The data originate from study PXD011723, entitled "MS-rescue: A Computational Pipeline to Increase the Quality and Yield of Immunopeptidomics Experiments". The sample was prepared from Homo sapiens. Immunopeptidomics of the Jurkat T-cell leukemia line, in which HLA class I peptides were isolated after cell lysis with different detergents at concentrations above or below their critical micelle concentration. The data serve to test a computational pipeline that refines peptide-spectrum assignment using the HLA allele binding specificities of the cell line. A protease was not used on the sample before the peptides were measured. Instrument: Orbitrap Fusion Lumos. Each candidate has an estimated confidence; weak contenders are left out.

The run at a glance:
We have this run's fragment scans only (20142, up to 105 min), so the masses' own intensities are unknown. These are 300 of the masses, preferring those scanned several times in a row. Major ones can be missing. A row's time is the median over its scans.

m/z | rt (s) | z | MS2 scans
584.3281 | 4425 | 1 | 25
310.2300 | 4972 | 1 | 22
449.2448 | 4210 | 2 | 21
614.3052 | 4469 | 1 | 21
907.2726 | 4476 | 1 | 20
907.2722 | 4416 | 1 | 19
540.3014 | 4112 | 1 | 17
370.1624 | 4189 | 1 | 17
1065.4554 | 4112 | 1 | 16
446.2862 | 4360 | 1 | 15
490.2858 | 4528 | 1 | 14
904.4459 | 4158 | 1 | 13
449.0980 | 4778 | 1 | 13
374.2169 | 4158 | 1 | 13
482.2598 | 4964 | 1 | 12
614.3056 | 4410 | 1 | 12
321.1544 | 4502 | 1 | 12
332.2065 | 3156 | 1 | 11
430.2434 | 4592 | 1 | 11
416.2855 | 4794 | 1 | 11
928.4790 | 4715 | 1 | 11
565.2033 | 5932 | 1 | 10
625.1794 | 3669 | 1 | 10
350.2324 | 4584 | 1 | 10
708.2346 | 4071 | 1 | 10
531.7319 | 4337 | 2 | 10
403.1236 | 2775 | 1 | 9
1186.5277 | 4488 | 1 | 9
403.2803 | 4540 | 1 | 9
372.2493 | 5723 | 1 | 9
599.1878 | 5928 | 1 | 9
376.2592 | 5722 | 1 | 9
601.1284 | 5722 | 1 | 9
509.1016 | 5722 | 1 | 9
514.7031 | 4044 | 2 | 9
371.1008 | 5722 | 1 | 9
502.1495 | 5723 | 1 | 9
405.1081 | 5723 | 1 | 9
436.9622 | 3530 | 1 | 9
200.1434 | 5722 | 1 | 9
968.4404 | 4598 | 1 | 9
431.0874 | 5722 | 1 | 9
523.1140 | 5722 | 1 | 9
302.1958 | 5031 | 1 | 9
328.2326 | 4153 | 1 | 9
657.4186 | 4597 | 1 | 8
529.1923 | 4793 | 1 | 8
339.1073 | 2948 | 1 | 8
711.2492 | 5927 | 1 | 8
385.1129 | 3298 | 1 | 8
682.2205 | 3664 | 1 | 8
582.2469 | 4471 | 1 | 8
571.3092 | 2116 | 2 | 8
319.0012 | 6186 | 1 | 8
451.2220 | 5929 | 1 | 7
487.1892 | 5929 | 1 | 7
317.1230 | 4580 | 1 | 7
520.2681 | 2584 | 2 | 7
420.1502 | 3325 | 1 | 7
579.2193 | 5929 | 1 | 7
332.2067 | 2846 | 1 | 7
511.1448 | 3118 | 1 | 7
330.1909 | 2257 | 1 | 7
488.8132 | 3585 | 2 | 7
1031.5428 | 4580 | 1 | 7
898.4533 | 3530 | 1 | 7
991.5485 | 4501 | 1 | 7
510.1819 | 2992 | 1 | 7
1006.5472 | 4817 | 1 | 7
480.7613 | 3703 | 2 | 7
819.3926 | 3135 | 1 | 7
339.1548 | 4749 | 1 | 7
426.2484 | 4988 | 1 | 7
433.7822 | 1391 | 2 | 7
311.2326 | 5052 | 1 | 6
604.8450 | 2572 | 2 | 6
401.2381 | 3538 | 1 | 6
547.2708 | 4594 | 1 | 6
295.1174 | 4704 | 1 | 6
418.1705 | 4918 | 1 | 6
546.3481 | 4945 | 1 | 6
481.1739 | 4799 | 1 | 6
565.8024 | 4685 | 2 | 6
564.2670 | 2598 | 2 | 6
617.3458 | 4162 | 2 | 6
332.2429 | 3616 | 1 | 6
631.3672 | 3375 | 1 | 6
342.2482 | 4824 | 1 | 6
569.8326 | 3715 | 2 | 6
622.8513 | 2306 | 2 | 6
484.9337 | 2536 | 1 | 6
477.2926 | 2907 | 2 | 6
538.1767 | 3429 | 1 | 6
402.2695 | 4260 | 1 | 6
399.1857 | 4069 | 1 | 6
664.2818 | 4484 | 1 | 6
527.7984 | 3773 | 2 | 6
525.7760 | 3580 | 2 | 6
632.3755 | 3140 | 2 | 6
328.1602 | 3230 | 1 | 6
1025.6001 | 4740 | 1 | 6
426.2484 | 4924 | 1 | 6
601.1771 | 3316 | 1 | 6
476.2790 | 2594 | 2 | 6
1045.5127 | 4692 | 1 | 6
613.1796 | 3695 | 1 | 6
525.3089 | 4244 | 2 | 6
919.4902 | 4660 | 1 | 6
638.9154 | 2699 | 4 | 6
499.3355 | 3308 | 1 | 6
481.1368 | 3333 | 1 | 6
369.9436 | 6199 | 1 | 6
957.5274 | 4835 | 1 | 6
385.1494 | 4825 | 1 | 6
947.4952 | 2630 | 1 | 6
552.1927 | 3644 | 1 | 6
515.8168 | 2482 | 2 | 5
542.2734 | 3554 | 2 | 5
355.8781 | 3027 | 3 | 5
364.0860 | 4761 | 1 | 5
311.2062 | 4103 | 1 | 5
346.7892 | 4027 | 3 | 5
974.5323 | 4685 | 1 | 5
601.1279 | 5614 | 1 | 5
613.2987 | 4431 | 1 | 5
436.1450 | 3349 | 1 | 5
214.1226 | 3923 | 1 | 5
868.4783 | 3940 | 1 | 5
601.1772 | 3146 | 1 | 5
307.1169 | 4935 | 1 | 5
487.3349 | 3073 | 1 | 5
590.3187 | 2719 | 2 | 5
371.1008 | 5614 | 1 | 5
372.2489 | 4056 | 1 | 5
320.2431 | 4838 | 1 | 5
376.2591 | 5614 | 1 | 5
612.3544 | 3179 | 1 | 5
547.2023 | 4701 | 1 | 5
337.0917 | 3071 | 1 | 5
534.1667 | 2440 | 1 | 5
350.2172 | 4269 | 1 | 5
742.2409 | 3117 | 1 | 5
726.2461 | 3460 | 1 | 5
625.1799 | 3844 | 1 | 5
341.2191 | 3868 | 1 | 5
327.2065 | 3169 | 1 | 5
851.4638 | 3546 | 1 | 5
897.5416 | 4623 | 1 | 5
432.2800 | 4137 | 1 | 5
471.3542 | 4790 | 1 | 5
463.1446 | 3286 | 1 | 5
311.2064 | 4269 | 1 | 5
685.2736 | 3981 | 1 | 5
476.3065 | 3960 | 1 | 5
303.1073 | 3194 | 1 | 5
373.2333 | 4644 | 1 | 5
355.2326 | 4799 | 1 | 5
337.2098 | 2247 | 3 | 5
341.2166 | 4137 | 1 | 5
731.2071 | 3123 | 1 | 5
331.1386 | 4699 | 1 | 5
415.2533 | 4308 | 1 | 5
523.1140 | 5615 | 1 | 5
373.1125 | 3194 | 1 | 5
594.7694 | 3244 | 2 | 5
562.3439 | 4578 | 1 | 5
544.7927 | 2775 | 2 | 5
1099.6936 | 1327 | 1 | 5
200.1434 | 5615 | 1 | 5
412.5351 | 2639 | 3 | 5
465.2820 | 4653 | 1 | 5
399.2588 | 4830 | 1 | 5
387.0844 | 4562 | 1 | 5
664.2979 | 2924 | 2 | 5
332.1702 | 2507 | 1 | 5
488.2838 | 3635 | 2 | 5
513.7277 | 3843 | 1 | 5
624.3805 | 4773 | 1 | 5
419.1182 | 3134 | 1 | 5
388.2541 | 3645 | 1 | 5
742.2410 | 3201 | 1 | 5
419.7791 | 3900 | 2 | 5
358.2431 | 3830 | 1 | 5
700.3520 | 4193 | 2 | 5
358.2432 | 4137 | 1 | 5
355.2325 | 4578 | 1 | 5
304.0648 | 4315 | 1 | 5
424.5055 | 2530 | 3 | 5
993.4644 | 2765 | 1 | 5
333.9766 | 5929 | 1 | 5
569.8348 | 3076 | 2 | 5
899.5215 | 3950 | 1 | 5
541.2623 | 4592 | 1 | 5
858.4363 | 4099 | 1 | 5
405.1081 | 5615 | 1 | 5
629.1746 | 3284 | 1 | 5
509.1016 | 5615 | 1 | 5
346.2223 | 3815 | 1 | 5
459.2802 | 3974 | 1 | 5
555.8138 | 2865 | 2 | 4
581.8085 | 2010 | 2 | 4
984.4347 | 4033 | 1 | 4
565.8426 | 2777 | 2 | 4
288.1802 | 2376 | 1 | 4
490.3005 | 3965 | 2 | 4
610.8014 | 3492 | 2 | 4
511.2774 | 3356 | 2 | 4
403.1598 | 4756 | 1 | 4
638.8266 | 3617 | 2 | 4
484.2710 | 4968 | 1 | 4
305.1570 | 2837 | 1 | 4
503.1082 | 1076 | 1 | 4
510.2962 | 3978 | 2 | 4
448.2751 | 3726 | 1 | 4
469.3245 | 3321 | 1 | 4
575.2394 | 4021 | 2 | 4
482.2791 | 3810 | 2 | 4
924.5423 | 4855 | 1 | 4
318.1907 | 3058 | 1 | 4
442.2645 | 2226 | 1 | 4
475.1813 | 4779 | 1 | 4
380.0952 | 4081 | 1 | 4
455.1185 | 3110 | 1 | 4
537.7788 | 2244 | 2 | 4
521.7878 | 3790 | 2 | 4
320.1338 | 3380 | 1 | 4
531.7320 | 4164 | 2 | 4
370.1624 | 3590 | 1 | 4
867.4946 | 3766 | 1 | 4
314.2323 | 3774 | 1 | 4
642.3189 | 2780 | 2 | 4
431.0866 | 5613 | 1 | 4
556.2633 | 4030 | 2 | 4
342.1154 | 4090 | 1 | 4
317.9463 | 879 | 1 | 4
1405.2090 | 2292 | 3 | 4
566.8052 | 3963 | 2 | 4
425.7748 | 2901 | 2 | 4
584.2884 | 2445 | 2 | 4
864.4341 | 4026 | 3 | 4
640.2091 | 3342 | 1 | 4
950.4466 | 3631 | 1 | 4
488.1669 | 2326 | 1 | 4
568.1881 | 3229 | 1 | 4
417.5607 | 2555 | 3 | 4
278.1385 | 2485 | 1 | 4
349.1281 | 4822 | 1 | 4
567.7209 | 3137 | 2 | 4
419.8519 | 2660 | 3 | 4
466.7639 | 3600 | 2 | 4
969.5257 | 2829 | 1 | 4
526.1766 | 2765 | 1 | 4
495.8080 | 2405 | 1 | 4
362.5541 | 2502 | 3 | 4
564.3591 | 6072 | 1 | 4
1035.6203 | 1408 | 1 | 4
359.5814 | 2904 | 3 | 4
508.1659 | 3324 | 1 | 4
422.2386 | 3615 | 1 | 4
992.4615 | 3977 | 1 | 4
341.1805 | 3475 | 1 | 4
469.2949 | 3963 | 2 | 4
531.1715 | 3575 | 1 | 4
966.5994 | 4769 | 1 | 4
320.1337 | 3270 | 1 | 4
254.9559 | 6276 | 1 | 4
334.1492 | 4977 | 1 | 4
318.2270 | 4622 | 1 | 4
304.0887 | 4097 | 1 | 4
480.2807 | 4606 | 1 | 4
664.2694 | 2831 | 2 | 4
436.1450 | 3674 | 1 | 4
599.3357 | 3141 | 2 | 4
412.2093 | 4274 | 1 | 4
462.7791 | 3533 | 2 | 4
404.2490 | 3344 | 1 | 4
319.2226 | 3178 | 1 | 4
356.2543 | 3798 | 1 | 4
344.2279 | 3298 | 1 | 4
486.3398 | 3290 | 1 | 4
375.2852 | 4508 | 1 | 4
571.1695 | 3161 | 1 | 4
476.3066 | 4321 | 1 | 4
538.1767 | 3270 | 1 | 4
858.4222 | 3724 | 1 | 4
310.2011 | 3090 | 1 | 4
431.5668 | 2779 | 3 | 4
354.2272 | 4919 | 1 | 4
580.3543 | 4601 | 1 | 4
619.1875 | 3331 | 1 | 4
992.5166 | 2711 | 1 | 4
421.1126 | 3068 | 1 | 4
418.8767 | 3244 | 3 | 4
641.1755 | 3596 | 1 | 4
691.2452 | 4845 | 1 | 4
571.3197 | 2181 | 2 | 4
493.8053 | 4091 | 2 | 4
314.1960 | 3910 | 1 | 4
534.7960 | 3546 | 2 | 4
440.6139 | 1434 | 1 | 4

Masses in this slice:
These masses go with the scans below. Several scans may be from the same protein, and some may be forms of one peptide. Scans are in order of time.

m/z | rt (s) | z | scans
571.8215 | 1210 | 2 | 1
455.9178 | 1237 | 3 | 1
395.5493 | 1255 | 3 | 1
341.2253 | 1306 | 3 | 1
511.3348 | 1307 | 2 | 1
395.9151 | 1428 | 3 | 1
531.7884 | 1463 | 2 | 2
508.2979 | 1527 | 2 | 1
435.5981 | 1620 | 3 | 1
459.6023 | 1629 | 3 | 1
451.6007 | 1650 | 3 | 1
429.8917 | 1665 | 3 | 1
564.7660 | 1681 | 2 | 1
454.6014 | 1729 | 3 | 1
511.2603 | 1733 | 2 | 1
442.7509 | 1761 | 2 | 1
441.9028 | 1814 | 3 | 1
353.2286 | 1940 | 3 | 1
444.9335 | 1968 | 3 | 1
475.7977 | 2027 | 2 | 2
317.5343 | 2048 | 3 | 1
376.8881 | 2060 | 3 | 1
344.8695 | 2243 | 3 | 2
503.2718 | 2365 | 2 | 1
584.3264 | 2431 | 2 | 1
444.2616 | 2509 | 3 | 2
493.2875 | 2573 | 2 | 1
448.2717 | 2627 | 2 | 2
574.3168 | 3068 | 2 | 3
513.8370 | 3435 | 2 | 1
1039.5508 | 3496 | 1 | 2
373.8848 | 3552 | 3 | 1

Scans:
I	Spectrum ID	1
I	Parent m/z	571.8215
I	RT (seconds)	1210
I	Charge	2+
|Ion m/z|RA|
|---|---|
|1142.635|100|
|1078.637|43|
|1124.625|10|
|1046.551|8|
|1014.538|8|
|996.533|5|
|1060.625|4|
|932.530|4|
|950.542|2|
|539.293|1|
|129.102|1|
Assignments:
| m/z | ion |
|---|---|
| 129.10 | y(1)-H2O |
| 932.53 | b(8)-CH4SO |
| 950.54 | y(8)-CH4SO |
| 996.53 | b(8) |
| 1014.54 | y(8) |
| 1142.64 | p |
Possible sequences: {"KTRKYATM[Oxidation]K": "90%"}
Protein: rRNA-processing protein FCF1 homolog (FCF1, Q9Y324)

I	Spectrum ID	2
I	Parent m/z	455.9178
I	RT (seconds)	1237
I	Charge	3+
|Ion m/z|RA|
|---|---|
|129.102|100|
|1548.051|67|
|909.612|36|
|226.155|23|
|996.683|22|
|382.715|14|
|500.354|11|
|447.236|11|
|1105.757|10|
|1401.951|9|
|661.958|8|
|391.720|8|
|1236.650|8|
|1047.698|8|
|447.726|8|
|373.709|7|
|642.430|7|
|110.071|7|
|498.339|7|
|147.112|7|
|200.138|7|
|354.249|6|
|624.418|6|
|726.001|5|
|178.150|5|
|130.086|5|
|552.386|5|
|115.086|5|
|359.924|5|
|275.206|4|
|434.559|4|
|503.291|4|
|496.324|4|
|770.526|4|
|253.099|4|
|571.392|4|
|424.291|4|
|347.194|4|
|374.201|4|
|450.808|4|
Assignments: none made
Possible sequences: unidentified

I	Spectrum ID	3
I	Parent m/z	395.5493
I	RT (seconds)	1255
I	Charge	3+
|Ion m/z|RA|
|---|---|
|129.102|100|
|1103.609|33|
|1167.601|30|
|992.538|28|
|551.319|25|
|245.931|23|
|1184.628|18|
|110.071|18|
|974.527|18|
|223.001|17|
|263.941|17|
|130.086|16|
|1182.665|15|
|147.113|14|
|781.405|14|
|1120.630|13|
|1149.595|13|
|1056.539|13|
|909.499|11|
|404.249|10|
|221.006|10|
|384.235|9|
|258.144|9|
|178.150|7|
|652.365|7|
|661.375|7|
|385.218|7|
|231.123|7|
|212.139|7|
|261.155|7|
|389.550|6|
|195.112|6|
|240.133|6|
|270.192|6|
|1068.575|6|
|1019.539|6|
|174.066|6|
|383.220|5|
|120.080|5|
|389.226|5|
Assignments:
| m/z | ion |
|---|---|
| 120.08 | F immonium |
| 129.10 | y(1)-H2O |
| 130.09 | y(1)-NH3 |
| 147.11 | y(1) |
| 212.14 | b(2)-CH4SO |
| 258.14 | y(2)-H2O |
| 389.55 | p-H2O^3+ |
| 404.25 | y(3) |
| 551.32 | y(4) |
| 652.37 | y(5) |
| 974.53 | b(8)-CH4SO |
| 992.54 | y(8)-CH4SO |
| 1056.54 | y(8) |
| 1184.63 | p |
Possible sequences: {"KM[Oxidation]KETFKEK": "99%"}
Protein: Peroxisomal trans-2-enoyl-CoA reductase (PECR, Q9BY49)

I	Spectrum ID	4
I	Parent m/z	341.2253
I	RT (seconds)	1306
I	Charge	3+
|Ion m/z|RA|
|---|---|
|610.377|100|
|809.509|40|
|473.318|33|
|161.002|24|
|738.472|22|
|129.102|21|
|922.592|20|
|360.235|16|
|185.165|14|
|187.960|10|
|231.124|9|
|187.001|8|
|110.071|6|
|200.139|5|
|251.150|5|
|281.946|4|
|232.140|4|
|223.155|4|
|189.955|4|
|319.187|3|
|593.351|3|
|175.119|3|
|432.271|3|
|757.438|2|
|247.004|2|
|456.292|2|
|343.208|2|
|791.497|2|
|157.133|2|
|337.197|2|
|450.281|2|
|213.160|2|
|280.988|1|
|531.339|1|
Assignments:
| m/z | ion |
|---|---|
| 110.07 | H immonium |
| 175.12 | y(1) |
| 185.17 | a(2) |
| 200.14 | AK internal |
| 213.16 | b(2) |
| 223.16 | HL-CO internal |
| 232.14 | y(2) |
| 251.15 | HL internal |
| 337.20 | AKH internal |
| 343.21 | y(3)-NH3 |
| 360.24 | y(3) |
| 450.28 | IAKH internal |
| 456.29 | y(4)-NH3 |
| 473.32 | y(4) |
| 531.34 | b(5)-H2O |
| 593.35 | y(5)-NH3 |
| 610.38 | y(5) |
| 738.47 | y(6) |
| 809.51 | y(7) |
| 922.59 | y(8) |
Possible sequences: {"VIAKHLKGR": "99%"}
Protein: Transcriptional activator Myb (MYB, P10242)

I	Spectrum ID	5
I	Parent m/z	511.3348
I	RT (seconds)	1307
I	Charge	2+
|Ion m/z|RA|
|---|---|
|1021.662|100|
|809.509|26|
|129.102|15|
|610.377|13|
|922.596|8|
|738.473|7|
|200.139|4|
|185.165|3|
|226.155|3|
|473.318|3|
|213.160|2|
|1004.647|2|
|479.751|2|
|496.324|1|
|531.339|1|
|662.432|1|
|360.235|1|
The same neutral mass as scan 4, at another charge and at about the same time. Shared peaks include that scan's b(2), y(3), y(4), y(5), y(6), y(7) and y(8).
Assignments:
| m/z | ion |
|---|---|
| 185.17 | a(2) |
| 213.16 | b(2) |
| 360.24 | y(3) |
| 473.32 | y(4) |
| 531.34 | b(5)-H2O |
| 610.38 | y(5) |
| 662.43 | b(6) |
| 738.47 | y(6) |
| 809.51 | y(7) |
| 922.60 | y(8) |
| 1021.66 | p |
Possible sequences: {"VIAKHLKGR": "99%"}
Protein: Transcriptional activator Myb (MYB, P10242)

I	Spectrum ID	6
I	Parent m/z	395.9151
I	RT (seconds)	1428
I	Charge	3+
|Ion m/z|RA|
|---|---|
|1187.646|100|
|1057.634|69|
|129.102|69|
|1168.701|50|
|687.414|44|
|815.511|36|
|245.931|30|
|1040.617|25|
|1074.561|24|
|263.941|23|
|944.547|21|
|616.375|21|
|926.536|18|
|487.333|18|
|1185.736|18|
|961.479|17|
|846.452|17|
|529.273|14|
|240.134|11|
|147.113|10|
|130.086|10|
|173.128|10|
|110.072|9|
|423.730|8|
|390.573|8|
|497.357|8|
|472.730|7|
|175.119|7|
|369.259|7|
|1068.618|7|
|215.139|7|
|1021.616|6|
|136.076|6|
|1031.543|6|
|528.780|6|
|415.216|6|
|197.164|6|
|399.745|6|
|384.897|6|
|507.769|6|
Assignments:
| m/z | ion |
|---|---|
| 129.10 | y(1)-H2O |
| 130.09 | y(1)-NH3 |
| 147.11 | y(1) |
| 399.75 | y(7)-NH3^2+ |
| 487.33 | y(4) |
| 616.38 | y(5) |
| 687.41 | y(6) |
| 815.51 | y(7) |
| 926.54 | b(8) |
| 944.55 | y(8) |
| 1021.62 | b(9)-H2O |
| 1040.62 | y(9)-NH3 |
| 1057.63 | y(9) |
Possible sequences: {"KLEKAEARLK": "99%"}
Protein: ATP-binding cassette sub-family F member 3 (ABCF3, Q9NUQ8)

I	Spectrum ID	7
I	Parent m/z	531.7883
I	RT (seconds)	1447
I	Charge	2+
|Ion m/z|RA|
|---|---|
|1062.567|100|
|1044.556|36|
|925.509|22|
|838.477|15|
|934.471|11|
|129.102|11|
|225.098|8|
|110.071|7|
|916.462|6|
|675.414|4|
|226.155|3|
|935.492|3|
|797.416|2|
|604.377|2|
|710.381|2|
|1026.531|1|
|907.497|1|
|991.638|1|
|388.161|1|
Assignments:
| m/z | ion |
|---|---|
| 110.07 | H immonium |
| 129.10 | y(1)-H2O |
| 225.10 | b(2) |
| 388.16 | b(3) |
| 604.38 | y(5) |
| 675.41 | y(6) |
| 838.48 | y(7) |
| 907.50 | y(8)-H2O |
| 916.46 | b(8) |
| 925.51 | y(8) |
| 1062.57 | p |
Possible sequences: {"HSYATSIRK": "99%"}
Protein: Isocitrate dehydrogenase [NAD] subunit gamma, mitochondrial (IDH3G, P51553)

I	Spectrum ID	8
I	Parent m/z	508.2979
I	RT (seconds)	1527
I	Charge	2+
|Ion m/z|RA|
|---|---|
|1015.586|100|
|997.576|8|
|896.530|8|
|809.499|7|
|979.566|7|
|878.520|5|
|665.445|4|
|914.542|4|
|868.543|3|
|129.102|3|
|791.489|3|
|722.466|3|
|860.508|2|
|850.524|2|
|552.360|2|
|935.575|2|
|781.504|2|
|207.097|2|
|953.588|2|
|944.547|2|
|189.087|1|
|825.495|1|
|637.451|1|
Assignments:
| m/z | ion |
|---|---|
| 189.09 | y(2)-H2O |
| 207.10 | y(2) |
| 552.36 | b(5) |
| 637.45 | a(6) |
| 665.45 | b(6) |
| 722.47 | b(7) |
| 781.50 | a(8) |
| 791.49 | b(8)-H2O |
| 809.50 | b(8) |
| 878.52 | b(9)-H2O |
| 896.53 | b(9) |
| 944.55 | y(9) |
| 1015.59 | p |
Possible sequences: {"APRKVLGSST": "99%"}
Protein: PCNA-associated factor (PCLAF, Q15004)

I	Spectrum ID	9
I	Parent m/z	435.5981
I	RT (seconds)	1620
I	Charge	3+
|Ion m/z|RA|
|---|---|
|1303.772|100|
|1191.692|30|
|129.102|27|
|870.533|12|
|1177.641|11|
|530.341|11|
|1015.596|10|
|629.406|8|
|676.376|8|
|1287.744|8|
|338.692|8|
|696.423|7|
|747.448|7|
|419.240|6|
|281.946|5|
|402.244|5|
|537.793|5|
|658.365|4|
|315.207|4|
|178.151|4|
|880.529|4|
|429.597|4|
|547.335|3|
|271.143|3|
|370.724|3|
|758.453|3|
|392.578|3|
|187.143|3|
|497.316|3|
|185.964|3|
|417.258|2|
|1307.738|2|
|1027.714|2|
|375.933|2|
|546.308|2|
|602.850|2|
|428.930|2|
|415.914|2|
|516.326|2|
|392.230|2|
Assignments:
| m/z | ion |
|---|---|
| 315.21 | y(5)^2+ |
| 338.69 | b(5)^2+ |
| 370.72 | y(6)-H2O^2+ |
| 402.24 | y(3) |
| 419.24 | b(3) |
| 429.60 | p-H2O^3+ |
| 530.34 | y(4) |
| 547.34 | b(4) |
| 629.41 | y(5) |
| 658.37 | b(5)-H2O |
| 676.38 | b(5) |
| 758.45 | y(6) |
Possible sequences: {"RVYKEVKNRL": "99%"}
Protein: ATP synthase peripheral stalk subunit b, mitochondrial (ATP5PB, P24539)

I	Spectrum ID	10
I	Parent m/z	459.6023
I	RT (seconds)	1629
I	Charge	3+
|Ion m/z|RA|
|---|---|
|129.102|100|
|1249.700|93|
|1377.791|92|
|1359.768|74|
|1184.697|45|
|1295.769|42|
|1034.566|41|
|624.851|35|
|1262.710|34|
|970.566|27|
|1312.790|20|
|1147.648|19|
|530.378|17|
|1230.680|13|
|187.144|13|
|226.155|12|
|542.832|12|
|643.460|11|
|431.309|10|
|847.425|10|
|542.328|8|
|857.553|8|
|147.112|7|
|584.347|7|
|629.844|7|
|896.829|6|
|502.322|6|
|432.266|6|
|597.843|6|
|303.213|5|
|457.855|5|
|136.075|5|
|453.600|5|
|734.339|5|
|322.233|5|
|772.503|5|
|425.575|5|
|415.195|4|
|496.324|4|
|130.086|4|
Assignments:
| m/z | ion |
|---|---|
| 129.10 | y(1)-H2O |
| 130.09 | y(1)-NH3 |
| 147.11 | y(1) |
| 303.21 | y(2) |
| 322.23 | y(5)^2+ |
| 431.31 | y(3) |
| 453.60 | p-H2O^3+ |
| 530.38 | y(4) |
| 624.85 | y(10)^2+ |
| 643.46 | y(5) |
| 734.34 | b(6) |
| 772.50 | y(6) |
| 847.43 | b(7) |
| 970.57 | y(8)-CH4SO |
| 1034.57 | y(8) |
| 1147.65 | y(9) |
| 1184.70 | y(10)-CH4SO |
| 1230.68 | b(10) |
Possible sequences: {"KTIDM[Oxidation]ELVKRK": "99%"}
Protein: Transforming growth factor beta-1 proprotein (TGFB1, P01137)

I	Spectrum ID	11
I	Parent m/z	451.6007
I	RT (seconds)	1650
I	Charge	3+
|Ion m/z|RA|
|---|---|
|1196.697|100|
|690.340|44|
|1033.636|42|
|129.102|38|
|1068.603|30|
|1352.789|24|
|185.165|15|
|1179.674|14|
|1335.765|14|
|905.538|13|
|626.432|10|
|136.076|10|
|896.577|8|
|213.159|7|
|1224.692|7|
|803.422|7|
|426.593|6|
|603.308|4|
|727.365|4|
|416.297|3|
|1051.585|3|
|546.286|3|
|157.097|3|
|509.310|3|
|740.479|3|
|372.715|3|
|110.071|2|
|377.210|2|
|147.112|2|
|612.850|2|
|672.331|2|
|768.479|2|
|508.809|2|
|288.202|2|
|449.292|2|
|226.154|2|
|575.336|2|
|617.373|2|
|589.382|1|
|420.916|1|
Assignments:
| m/z | ion |
|---|---|
| 110.07 | H immonium |
| 129.10 | a(2) |
| 136.08 | Y immonium |
| 147.11 | y(1) |
| 157.10 | b(2) |
| 416.30 | y(3) |
| 508.81 | y(8)-NH3^2+ |
| 626.43 | y(5) |
| 727.37 | b(6) |
| 740.48 | y(6) |
| 896.58 | y(7) |
| 1033.64 | y(8) |
| 1179.67 | y(9)-NH3 |
| 1196.70 | y(9) |
| 1352.79 | p |
Possible sequences: {"GVYHRNPLIRK": "99%"}
Protein: TOG array regulator of axonemal microtubules protein 2 (TOGARAM2, Q6ZUX3)

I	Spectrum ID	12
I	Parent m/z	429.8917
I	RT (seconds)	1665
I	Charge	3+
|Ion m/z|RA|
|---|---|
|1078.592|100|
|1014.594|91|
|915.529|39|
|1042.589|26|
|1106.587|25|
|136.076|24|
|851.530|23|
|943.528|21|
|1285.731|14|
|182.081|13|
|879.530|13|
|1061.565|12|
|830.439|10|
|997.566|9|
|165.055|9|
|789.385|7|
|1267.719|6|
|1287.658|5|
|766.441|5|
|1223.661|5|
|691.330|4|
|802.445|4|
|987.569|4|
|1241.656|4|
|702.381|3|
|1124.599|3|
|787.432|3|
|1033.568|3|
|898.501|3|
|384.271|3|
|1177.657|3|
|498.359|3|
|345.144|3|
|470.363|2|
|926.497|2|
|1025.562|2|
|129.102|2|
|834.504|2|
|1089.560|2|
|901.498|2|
Assignments:
| m/z | ion |
|---|---|
| 136.08 | Y immonium |
| 182.08 | y(1) |
| 345.14 | y(2) |
| 702.38 | b(5) |
| 766.44 | b(6)-CH4SO |
| 802.45 | a(6) |
| 830.44 | b(6) |
| 879.53 | b(7)-CH4SO |
| 915.53 | a(7) |
| 926.50 | b(7)-NH3 |
| 943.53 | b(7) |
| 1042.59 | b(8)-CH4SO |
| 1078.59 | a(8) |
| 1089.56 | b(8)-NH3 |
| 1106.59 | b(8) |
| 1287.66 | p |
Possible sequences: {"RM[Oxidation]NKRQLYY": "99%"}
Protein: Signal peptidase complex catalytic subunit SEC11A (SEC11A, P67812)

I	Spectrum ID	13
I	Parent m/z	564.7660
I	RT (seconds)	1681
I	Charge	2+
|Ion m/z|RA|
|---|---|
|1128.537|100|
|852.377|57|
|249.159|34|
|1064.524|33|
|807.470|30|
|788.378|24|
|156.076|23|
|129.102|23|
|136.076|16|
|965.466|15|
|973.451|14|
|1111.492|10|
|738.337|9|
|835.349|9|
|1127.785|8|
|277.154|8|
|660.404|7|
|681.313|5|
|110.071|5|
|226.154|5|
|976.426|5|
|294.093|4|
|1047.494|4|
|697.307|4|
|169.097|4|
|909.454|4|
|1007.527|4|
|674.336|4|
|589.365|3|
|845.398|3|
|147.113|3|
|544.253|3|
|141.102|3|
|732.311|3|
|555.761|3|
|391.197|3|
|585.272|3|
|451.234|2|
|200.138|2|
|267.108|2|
Assignments:
| m/z | ion |
|---|---|
| 110.07 | H immonium |
| 136.08 | Y immonium |
| 156.08 | y(1) |
| 249.16 | a(2) |
| 267.11 | y(2)-NH3 |
| 277.15 | b(2) |
| 391.20 | b(3) |
| 544.25 | y(4) |
| 555.76 | p-H2O^2+ |
| 585.27 | b(5) |
| 674.34 | y(6)-CH4SO |
| 681.31 | y(5) |
| 732.31 | b(6) |
| 738.34 | y(6) |
| 788.38 | y(7)-CH4SO |
| 835.35 | y(7)-NH3 |
| 845.40 | b(7) |
| 852.38 | y(7) |
| 909.45 | b(8)-CH4SO |
| 965.47 | y(8) |
| 973.45 | b(8) |
Possible sequences: {"YINGHM[Oxidation]LQH": "99%"}
Protein: Protein deacetylase HDAC6 (HDAC6, Q9UBN7)

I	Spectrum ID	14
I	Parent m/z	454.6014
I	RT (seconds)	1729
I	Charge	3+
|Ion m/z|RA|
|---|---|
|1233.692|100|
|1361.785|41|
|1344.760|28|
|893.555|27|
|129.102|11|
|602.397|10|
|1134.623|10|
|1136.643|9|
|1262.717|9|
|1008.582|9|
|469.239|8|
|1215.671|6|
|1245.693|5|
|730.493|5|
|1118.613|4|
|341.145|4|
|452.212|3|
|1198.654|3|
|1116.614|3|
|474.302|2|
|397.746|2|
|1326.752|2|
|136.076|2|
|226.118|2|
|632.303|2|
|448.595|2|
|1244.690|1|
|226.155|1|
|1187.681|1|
Assignments:
| m/z | ion |
|---|---|
| 136.08 | Y immonium |
| 226.12 | b(4)-H2O^2+ |
| 226.16 | b(2) |
| 341.15 | PQD internal |
| 448.60 | p-H2O^3+ |
| 452.21 | b(4)-NH3 |
| 469.24 | b(4) |
| 474.30 | y(4) |
| 602.40 | y(5) |
| 632.30 | b(5) |
| 730.49 | y(6) |
| 893.56 | y(7) |
| 1008.58 | y(8) |
| 1136.64 | y(9) |
| 1233.69 | y(10) |
| 1361.79 | p |
Possible sequences: {"KPQDYKKRLSV": "99%"}
Protein: Catenin beta-1 (CTNNB1, P35222)

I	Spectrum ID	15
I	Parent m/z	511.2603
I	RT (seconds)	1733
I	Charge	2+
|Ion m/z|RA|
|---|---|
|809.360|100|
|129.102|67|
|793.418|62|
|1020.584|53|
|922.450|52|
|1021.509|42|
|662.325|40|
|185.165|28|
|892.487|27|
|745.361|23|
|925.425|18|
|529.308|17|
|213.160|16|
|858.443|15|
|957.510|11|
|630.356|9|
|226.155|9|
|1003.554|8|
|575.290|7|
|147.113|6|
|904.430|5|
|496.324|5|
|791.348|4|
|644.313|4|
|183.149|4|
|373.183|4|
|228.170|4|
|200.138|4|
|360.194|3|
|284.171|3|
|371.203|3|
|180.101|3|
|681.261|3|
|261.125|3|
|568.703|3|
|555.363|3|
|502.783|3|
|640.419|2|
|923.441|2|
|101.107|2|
Assignments:
| m/z | ion |
|---|---|
| 101.11 | K immonium |
| 129.10 | y(1)-H2O |
| 147.11 | y(1) |
| 185.17 | a(2) |
| 213.16 | b(2) |
| 261.13 | LM[Oxidation] internal |
| 284.17 | y(2) |
| 360.19 | b(3) |
| 371.20 | y(3) |
| 575.29 | y(5) |
| 644.31 | y(6)-H2O |
| 662.33 | y(6) |
| 745.36 | y(7)-CH4SO |
| 791.35 | y(7)-H2O |
| 809.36 | y(7) |
| 858.44 | y(8)-CH4SO |
| 904.43 | y(8)-H2O |
| 922.45 | y(8) |
| 1021.51 | p |
Possible sequences: {"VLM[Oxidation]SGFSHK": "99%"}
Protein: AMP deaminase 2 (AMPD2, Q01433)

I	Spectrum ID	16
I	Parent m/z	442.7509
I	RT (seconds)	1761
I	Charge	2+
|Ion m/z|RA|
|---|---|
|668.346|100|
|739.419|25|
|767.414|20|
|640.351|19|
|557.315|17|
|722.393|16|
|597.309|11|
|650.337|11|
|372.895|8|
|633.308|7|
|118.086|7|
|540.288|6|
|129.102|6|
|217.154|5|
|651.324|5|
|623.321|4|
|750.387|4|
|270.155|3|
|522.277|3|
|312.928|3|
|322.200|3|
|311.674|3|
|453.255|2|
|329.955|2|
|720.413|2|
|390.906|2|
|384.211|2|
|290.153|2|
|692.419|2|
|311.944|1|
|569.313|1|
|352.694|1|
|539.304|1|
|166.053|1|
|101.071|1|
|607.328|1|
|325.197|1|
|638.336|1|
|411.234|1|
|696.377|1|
Assignments:
| m/z | ion |
|---|---|
| 101.07 | Q immonium |
| 118.09 | y(1) |
| 217.15 | y(2) |
| 325.20 | b(3) |
| 384.21 | b(8)^2+ |
| 453.26 | b(5) |
| 522.28 | b(6)-H2O |
| 540.29 | b(6) |
| 597.31 | PRAGSQ internal |
| 640.35 | a(7) |
| 650.34 | b(7)-H2O |
| 651.32 | b(7)-NH3 |
| 668.35 | b(7) |
| 739.42 | a(8) |
| 750.39 | b(8)-NH3 |
| 767.41 | b(8) |
Possible sequences: {"APRAGSQVV": "99%"}
Protein: FUN14 domain-containing protein 2 (FUNDC2, Q9BWH2)

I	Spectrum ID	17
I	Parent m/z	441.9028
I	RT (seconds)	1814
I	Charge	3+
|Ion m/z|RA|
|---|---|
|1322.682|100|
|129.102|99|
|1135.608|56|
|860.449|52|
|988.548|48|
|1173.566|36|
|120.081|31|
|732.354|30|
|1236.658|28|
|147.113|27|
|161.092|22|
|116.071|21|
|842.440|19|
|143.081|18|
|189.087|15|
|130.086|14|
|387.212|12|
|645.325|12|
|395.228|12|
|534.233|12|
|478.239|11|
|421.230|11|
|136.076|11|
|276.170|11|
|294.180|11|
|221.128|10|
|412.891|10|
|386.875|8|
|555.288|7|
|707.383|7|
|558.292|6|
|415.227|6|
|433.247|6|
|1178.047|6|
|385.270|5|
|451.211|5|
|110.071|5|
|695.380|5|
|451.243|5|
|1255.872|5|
Assignments:
| m/z | ion |
|---|---|
| 120.08 | F immonium |
| 129.10 | y(1)-H2O |
| 130.09 | y(1)-NH3 |
| 136.08 | Y immonium |
| 147.11 | y(1) |
| 161.09 | a(2) |
| 189.09 | b(2) |
| 276.17 | y(2)-H2O |
| 294.18 | y(2) |
| 395.23 | y(3) |
| 412.89 | y(10)^3+ |
| 558.29 | y(4) |
| 645.33 | y(5) |
| 732.35 | y(6) |
| 842.44 | y(7)-H2O |
| 860.45 | y(7) |
| 988.55 | y(8) |
| 1135.61 | y(9) |
| 1236.66 | y(10) |
Possible sequences: {"STFKKSSYTFK": "99%"}
Protein: Neuropilin and tolloid-like protein 2 (NETO2, Q8NC67)

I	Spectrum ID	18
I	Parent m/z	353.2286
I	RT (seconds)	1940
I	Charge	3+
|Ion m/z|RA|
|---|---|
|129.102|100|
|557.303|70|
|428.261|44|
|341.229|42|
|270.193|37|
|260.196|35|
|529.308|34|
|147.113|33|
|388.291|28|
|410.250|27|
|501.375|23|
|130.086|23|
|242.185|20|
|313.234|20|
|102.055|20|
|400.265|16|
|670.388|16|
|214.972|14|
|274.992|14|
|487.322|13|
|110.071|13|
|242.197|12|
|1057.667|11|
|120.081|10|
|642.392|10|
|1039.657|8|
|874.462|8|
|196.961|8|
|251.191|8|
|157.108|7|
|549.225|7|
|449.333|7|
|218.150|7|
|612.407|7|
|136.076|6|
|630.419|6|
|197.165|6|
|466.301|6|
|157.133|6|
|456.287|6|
Assignments:
| m/z | ion |
|---|---|
| 102.06 | E immonium |
| 129.10 | y(1)-H2O |
| 130.09 | y(1)-NH3 |
| 147.11 | y(1) |
| 242.19 | y(2)-H2O |
| 242.20 | a(2) |
| 251.19 | y(4)^2+ |
| 260.20 | y(2) |
| 270.19 | b(2) |
| 313.23 | a(3) |
| 341.23 | b(3) |
| 388.29 | y(3) |
| 400.27 | a(4) |
| 410.25 | b(4)-H2O |
| 428.26 | b(4) |
| 456.29 | b(8)^2+ |
| 501.38 | y(4) |
| 529.31 | a(5) |
| 557.30 | b(5) |
| 612.41 | y(5)-H2O |
| 630.42 | y(5) |
| 642.39 | a(6) |
| 670.39 | b(6) |
| 1057.67 | p |
Possible sequences: {"RIASELKLK": "99%"}
Protein: N-acetylaspartylglutamate synthase A (RIMKLA, Q8IXN7)

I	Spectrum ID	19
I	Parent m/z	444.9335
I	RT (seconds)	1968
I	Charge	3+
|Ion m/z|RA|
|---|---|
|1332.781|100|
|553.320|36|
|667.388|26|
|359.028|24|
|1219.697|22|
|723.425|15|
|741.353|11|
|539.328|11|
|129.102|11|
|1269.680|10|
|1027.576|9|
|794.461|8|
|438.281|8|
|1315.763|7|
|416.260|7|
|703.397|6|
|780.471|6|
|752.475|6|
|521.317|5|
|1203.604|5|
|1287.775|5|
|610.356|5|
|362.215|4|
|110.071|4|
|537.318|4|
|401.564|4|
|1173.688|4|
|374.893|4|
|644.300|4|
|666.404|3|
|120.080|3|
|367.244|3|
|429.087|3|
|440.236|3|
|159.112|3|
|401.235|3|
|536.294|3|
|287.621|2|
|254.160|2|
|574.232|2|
Assignments:
| m/z | ion |
|---|---|
| 110.07 | H immonium |
| 254.16 | b(2) |
| 362.22 | y(6)^2+ |
| 367.24 | b(3) |
| 416.26 | y(3) |
| 438.28 | b(4) |
| 521.32 | b(5)-H2O |
| 536.29 | y(4)-NH3 |
| 537.32 | b(10)^2+ |
| 539.33 | b(5) |
| 553.32 | y(4) |
| 666.40 | y(5) |
| 667.39 | b(7) |
| 723.43 | y(6) |
| 752.48 | a(8) |
| 780.47 | b(8) |
| 794.46 | y(7) |
| 1332.78 | p |
Possible sequences: {"RPIATAGLHRQL": "99%"}
Protein: NADH dehydrogenase [ubiquinone] 1 subunit C2 (NDUFC2, O95298) (or a close relative)

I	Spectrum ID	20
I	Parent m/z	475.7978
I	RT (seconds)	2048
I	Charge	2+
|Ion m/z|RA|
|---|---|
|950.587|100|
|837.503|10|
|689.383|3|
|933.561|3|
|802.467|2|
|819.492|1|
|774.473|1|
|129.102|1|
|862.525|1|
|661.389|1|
Assignments:
| m/z | ion |
|---|---|
| 689.38 | b(7)-NH3 |
| 802.47 | b(8)-NH3 |
| 819.49 | b(8) |
| 862.53 | y(8)-NH3 |
| 950.59 | p |
Possible sequences: {"APRRGPALL": "60%"}
Protein: DNA excision repair protein ERCC-6 (ERCC6, Q03468), if the peptide is right

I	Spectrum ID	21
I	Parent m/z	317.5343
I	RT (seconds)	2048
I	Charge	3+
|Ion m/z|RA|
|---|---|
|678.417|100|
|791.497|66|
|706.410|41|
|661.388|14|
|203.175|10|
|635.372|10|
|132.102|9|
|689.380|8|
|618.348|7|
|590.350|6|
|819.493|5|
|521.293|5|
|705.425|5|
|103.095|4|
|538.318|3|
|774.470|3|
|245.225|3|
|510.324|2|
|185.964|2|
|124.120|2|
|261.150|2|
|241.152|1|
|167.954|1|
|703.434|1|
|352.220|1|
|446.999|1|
Assignments:
| m/z | ion |
|---|---|
| 132.10 | y(1) |
| 241.15 | b(4)^2+ |
| 261.15 | b(5)-NH3^2+ |
| 510.32 | a(5) |
| 521.29 | b(5)-NH3 |
| 538.32 | b(5) |
| 618.35 | b(6)-NH3 |
| 635.37 | b(6) |
| 678.42 | a(7) |
| 689.38 | b(7)-NH3 |
| 706.41 | b(7) |
| 791.50 | a(8) |
| 819.49 | b(8) |
Possible sequences: {"APRRGPALL": "80%", "GPRARPALL": "20%"}
Protein: DNA excision repair protein ERCC-6 (ERCC6, Q03468), if the peptide is right

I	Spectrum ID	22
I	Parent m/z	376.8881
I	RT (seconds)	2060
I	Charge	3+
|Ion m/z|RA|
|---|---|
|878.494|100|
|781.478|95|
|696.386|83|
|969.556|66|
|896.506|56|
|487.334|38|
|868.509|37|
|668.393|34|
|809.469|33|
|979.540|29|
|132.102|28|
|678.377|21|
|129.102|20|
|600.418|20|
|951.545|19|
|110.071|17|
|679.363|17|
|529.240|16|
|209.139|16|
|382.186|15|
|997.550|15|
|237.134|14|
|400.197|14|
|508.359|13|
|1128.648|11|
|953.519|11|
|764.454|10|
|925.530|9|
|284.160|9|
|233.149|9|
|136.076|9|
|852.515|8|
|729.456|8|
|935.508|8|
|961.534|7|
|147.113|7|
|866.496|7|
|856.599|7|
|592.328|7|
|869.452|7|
Assignments:
| m/z | ion |
|---|---|
| 110.07 | H immonium |
| 129.10 | y(1)-H2O |
| 136.08 | Y immonium |
| 147.11 | y(1) |
| 209.14 | a(2) |
| 237.13 | b(2) |
| 382.19 | b(3)-H2O |
| 400.20 | b(3) |
| 487.33 | y(4) |
| 529.24 | b(4) |
| 600.42 | y(5) |
| 729.46 | y(6) |
| 1128.65 | p |
Possible sequences: {"HVYEIARIK": "99%"}
Protein: Large ribosomal subunit protein uL11m (MRPL11, Q9Y3B7)

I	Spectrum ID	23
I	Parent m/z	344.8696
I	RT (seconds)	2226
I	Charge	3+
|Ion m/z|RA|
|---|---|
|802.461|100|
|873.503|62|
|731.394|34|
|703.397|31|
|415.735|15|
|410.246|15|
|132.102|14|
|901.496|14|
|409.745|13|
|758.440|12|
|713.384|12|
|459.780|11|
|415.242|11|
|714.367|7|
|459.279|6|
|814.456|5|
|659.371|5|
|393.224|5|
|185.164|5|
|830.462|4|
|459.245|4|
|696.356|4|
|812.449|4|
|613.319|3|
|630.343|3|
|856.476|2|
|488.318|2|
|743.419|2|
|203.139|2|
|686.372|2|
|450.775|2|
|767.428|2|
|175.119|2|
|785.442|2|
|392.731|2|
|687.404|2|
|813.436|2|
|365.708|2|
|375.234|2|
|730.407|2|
Assignments:
| m/z | ion |
|---|---|
| 132.10 | y(1) |
| 203.14 | y(2) |
| 415.74 | b(7)^2+ |
| 459.25 | b(3)-NH3 |
| 613.32 | b(5)-NH3 |
| 630.34 | b(5) |
| 703.40 | a(6) |
| 713.38 | b(6)-H2O |
| 714.37 | b(6)-NH3 |
| 731.39 | b(6) |
| 802.46 | a(7) |
| 812.45 | b(7)-H2O |
| 813.44 | b(7)-NH3 |
| 830.46 | b(7) |
| 873.50 | a(8) |
| 901.50 | b(8) |
Possible sequences: {"RYRPGTVAL": "99%"}
Protein: Histone H3.3 (H3-3A, P84243) (or a close relative)

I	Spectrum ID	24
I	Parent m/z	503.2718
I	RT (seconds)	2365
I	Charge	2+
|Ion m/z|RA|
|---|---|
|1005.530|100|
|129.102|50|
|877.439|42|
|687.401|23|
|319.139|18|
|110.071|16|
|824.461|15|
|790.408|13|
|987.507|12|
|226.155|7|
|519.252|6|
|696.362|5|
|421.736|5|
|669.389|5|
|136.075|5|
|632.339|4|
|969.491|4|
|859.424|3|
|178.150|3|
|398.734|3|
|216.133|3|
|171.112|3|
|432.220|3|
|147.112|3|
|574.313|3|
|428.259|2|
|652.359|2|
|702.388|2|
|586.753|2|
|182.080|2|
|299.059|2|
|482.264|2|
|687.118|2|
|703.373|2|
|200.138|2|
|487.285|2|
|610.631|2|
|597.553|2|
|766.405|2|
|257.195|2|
Assignments:
| m/z | ion |
|---|---|
| 110.07 | H immonium |
| 136.08 | Y immonium |
| 182.08 | y(1) |
| 216.13 | b(2) |
| 319.14 | y(2) |
| 432.22 | y(3) |
| 487.29 | b(5) |
| 519.25 | y(4) |
| 574.31 | b(6) |
| 632.34 | y(5) |
| 669.39 | b(7)-H2O |
| 687.40 | b(7) |
| 703.37 | y(6) |
| 790.41 | y(7) |
| 824.46 | b(8) |
| 859.42 | y(8)-H2O |
| 877.44 | y(8) |
| 1005.53 | p |
Possible sequences: {"KSSAISLHY": "99%"}
Protein: Elongation factor-like GTPase 1 (EFL1, Q7Z2Z2)

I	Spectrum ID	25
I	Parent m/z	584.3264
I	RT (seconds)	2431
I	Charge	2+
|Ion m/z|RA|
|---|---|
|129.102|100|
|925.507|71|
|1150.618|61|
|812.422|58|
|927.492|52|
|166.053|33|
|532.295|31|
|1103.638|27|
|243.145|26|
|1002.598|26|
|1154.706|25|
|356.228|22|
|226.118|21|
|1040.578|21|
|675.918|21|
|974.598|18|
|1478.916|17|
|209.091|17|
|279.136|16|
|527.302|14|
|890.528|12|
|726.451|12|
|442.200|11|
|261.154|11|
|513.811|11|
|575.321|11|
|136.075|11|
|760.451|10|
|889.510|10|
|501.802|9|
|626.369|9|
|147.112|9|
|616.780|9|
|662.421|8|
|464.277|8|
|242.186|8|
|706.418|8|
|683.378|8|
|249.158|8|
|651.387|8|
Assignments:
| m/z | ion |
|---|---|
| 136.08 | Y immonium |
| 166.05 | y(1) |
| 226.12 | b(2)-NH3 |
| 242.19 | KI internal |
| 243.15 | b(2) |
| 279.14 | y(2) |
| 356.23 | b(3) |
| 442.20 | y(3) |
| 501.80 | b(8)^2+ |
| 527.30 | y(8)^2+ |
| 575.32 | p-H2O^2+ |
| 683.38 | y(5) |
| 726.45 | b(6) |
| 812.42 | y(6) |
| 889.51 | b(7) |
| 925.51 | y(7) |
| 974.60 | a(8) |
| 1002.60 | b(8) |
Possible sequences: {"NKIEKIYIM[Oxidation]": "99%"}
Protein: Tumor necrosis factor receptor superfamily member 8 (TNFRSF8, P28908)

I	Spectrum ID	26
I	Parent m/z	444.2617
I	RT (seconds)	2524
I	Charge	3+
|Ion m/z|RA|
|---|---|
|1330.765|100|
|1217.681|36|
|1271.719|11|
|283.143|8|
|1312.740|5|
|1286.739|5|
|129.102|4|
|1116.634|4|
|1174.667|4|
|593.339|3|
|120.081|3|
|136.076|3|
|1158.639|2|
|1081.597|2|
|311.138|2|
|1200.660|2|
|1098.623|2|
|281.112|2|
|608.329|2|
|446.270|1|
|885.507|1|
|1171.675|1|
Assignments:
| m/z | ion |
|---|---|
| 120.08 | F immonium |
| 446.27 | y(4) |
| 593.34 | y(5) |
| 608.33 | b(6)-NH3 |
| 885.51 | b(8) |
| 1081.60 | b(10)-NH3 |
| 1098.62 | b(10) |
| 1174.67 | y(11) |
| 1330.77 | p |
Possible sequences: {"RPRGGTLFGRTI": "90%"}
Protein: Germinal-center associated nuclear protein (MCM3AP, O60318)

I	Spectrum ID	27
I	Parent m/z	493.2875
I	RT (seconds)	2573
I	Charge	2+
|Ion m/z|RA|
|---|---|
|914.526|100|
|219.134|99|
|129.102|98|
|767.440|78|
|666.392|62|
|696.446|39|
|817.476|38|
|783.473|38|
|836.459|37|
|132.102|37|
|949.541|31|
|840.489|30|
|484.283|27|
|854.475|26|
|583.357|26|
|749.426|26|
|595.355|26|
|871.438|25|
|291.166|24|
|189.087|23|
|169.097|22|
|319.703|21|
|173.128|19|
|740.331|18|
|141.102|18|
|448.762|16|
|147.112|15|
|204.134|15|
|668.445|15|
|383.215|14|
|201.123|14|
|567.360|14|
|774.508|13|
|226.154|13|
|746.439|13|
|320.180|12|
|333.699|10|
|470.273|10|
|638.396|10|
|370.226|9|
Assignments:
| m/z | ion |
|---|---|
| 132.10 | y(1) |
| 141.10 | a(2) |
| 169.10 | b(2) |
| 189.09 | TS internal |
| 201.12 | y(2)-H2O |
| 219.13 | y(2) |
| 320.18 | y(3) |
| 333.70 | b(7)^2+ |
| 448.76 | y(9)-H2O^2+ |
| 484.28 | p-H2O^2+ |
| 567.36 | a(6) |
| 595.36 | b(6) |
| 638.40 | a(7) |
| 666.39 | b(7) |
| 746.44 | y(7) |
| 749.43 | b(8)-H2O |
| 767.44 | b(8) |
| 817.48 | y(8) |
| 836.46 | b(9)-H2O |
| 854.48 | b(9) |
| 914.53 | y(9) |
Possible sequences: {"APAKNIATSL": "99%"}
Protein: Amyloid beta precursor protein binding family B member 1 (APBB1, O00213)

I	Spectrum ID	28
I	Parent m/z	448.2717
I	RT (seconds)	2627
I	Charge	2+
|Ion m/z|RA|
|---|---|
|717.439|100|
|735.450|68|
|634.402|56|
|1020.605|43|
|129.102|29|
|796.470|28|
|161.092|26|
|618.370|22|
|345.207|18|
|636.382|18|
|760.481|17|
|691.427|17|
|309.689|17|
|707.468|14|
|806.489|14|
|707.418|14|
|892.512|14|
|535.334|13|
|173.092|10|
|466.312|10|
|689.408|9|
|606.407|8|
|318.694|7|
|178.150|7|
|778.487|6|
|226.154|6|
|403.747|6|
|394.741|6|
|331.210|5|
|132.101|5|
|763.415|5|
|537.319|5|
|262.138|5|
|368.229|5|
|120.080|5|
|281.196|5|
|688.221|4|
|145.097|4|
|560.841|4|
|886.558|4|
Assignments:
| m/z | ion |
|---|---|
| 145.10 | AT-CO internal |
| 161.09 | y(2) |
| 173.09 | AT internal |
| 262.14 | y(3) |
| 368.23 | b(7)^2+ |
| 394.74 | b(8)-H2O^2+ |
| 403.75 | b(8)^2+ |
| 466.31 | b(4) |
| 535.33 | PRLPA internal |
| 606.41 | a(6) |
| 634.40 | b(6) |
| 636.38 | PRLPAT internal |
| 717.44 | b(7)-H2O |
| 735.45 | b(7) |
| 778.49 | a(8) |
| 796.47 | y(8) |
| 806.49 | b(8) |
Possible sequences: {"VPRLPATAA": "99%"}
Protein: Hydroxymethylglutaryl-CoA synthase, cytoplasmic (HMGCS1, Q01581)

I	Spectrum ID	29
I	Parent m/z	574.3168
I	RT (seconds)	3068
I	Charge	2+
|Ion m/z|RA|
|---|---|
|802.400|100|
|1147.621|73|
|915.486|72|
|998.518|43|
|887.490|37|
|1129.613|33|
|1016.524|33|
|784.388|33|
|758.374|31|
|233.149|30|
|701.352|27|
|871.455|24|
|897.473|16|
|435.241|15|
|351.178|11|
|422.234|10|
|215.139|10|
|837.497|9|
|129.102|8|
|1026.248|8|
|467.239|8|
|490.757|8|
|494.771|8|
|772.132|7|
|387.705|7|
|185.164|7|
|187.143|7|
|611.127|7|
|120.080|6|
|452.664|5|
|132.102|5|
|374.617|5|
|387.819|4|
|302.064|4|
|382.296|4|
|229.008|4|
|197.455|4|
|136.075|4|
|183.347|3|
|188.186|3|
Assignments:
| m/z | ion |
|---|---|
| 120.08 | F immonium |
| 132.10 | y(1) |
| 136.08 | Y immonium |
| 215.14 | y(2)-H2O |
| 233.15 | y(2) |
| 351.18 | b(5)^2+ |
| 467.24 | b(3) |
| 701.35 | b(5) |
| 784.39 | b(6)-H2O |
| 802.40 | b(6) |
| 837.50 | y(7) |
| 887.49 | a(7) |
| 897.47 | b(7)-H2O |
| 915.49 | b(7) |
| 998.52 | b(8)-H2O |
| 1016.52 | b(8) |
| 1147.62 | p |
Possible sequences: {"FYRPHTITL": "98%"}
Protein: Phosphatidylserine synthase 1 (PTDSS1, P48651)

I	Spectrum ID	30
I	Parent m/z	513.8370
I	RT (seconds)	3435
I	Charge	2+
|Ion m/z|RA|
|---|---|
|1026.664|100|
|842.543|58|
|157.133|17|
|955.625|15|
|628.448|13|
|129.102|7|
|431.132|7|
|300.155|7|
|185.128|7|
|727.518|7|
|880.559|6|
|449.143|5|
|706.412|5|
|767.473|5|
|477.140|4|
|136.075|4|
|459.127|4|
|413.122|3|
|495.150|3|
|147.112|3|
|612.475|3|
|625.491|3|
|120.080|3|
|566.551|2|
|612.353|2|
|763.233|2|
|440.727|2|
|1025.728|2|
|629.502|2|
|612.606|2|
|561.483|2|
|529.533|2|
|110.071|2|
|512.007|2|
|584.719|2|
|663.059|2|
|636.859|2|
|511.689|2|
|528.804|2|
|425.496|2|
Assignments:
| m/z | ion |
|---|---|
| 129.10 | y(1)-H2O |
| 147.11 | y(1) |
| 157.13 | a(2) |
| 185.13 | b(2) |
| 300.16 | b(3) |
| 628.45 | y(5) |
| 727.52 | y(6) |
| 767.47 | b(7) |
| 842.54 | y(7) |
| 880.56 | b(8) |
| 955.63 | y(8) |
| 1026.66 | p |
Possible sequences: {"ALDVIRVLK": "99%"}
Protein: Modulator of apoptosis 1 (MOAP1, Q96BY2)

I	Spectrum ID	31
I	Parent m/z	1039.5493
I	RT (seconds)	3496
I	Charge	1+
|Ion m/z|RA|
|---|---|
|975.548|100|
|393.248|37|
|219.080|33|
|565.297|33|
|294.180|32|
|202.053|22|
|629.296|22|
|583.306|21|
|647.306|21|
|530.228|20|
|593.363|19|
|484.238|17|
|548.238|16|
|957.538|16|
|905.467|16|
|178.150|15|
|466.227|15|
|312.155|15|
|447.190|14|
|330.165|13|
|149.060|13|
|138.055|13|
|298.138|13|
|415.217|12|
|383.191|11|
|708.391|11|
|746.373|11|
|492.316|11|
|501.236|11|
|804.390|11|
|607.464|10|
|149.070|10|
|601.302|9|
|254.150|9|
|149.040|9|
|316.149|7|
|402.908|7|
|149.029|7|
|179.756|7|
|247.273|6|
Assignments:
| m/z | ion |
|---|---|
| 219.08 | b(2) |
| 294.18 | y(2) |
| 298.14 | DTV-H2O internal |
| 312.16 | LDT-H2O internal |
| 316.15 | DTV internal |
| 330.17 | LDT internal |
| 383.19 | b(4)-CH4SO |
| 393.25 | y(3) |
| 415.22 | DTVV internal |
| 447.19 | b(4) |
| 484.24 | b(5)-CH4SO |
| 492.32 | y(4) |
| 530.23 | b(5)-H2O |
| 548.24 | b(5) |
| 583.31 | b(6)-CH4SO |
| 593.36 | y(5) |
| 629.30 | b(6)-H2O |
| 647.31 | b(6) |
| 708.39 | y(6) |
| 746.37 | b(7) |
| 975.55 | p-CH4SO |
Possible sequences: {"AM[Oxidation]LDTVVFK": "99%"}
Protein: 26S proteasome non-ATPase regulatory subunit 14 (PSMD14, O00487)

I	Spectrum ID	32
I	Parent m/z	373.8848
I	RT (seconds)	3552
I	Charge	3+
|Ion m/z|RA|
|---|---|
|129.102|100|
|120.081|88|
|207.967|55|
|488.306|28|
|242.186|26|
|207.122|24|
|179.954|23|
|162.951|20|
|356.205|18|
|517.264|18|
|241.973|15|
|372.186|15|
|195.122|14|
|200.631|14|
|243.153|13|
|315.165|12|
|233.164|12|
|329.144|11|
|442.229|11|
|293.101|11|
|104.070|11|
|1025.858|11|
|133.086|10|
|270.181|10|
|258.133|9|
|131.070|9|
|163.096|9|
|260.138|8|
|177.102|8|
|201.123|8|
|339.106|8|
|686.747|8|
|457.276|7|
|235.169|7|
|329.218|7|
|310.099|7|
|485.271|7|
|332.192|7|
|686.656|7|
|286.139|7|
Assignments: none made
Possible sequences: none found

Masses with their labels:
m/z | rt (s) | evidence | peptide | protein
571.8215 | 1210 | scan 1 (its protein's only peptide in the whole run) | KTRKYATM[Oxidation]K | FCF1 (rests on one peptide)
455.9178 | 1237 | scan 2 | unknown | -
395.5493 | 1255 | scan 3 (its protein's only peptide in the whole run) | KM[Oxidation]KETFKEK | PECR (rests on one peptide)
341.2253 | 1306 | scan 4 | VIAKHLKGR | MYB
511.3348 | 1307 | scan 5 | VIAKHLKGR | MYB
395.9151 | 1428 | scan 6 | KLEKAEARLK | ABCF3
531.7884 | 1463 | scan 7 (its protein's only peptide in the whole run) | HSYATSIRK | IDH3G (rests on one peptide)
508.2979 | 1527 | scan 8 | APRKVLGSST | PCLAF
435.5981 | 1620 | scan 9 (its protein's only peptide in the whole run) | RVYKEVKNRL | ATP5PB (rests on one peptide)
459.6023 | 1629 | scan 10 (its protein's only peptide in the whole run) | KTIDM[Oxidation]ELVKRK | TGFB1 (rests on one peptide)
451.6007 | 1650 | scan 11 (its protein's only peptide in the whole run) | GVYHRNPLIRK | TOGARAM2 (rests on one peptide)
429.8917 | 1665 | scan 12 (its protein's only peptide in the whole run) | RM[Oxidation]NKRQLYY | SEC11A (rests on one peptide)
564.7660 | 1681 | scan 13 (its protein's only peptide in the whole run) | YINGHM[Oxidation]LQH | HDAC6 (rests on one peptide)
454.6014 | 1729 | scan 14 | KPQDYKKRLSV | CTNNB1
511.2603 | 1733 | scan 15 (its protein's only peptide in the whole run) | VLM[Oxidation]SGFSHK | AMPD2 (rests on one peptide)
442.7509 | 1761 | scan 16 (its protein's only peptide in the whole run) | APRAGSQVV | FUNDC2 (rests on one peptide)
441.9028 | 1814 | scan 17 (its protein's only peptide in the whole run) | STFKKSSYTFK | NETO2 (rests on one peptide)
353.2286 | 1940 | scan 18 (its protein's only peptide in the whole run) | RIASELKLK | RIMKLA (rests on one peptide)
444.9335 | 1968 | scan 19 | RPIATAGLHRQL | NDUFC2 (or a close relative)
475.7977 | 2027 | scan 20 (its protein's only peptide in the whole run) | APRRGPALL (uncertain) | ERCC6, if the peptide is right (rests on one peptide)
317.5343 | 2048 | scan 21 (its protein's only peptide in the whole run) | APRRGPALL (uncertain) | ERCC6, if the peptide is right (rests on one peptide)
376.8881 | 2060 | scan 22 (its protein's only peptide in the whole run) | HVYEIARIK | MRPL11 (rests on one peptide)
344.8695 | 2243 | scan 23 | RYRPGTVAL | H3-3A (or a close relative)
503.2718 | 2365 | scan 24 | KSSAISLHY | EFL1
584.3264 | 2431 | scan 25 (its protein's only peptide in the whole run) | NKIEKIYIM[Oxidation] | TNFRSF8 (rests on one peptide)
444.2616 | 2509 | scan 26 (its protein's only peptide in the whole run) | RPRGGTLFGRTI | MCM3AP (rests on one peptide)
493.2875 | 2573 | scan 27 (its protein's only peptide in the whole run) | APAKNIATSL | APBB1 (rests on one peptide)
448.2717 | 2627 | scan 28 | VPRLPATAA | HMGCS1
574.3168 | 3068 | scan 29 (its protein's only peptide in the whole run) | FYRPHTITL | PTDSS1 (rests on one peptide)
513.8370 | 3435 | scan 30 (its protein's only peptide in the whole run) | ALDVIRVLK | MOAP1 (rests on one peptide)
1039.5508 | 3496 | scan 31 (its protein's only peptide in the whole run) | AM[Oxidation]LDTVVFK | PSMD14 (rests on one peptide)
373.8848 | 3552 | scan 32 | unknown | -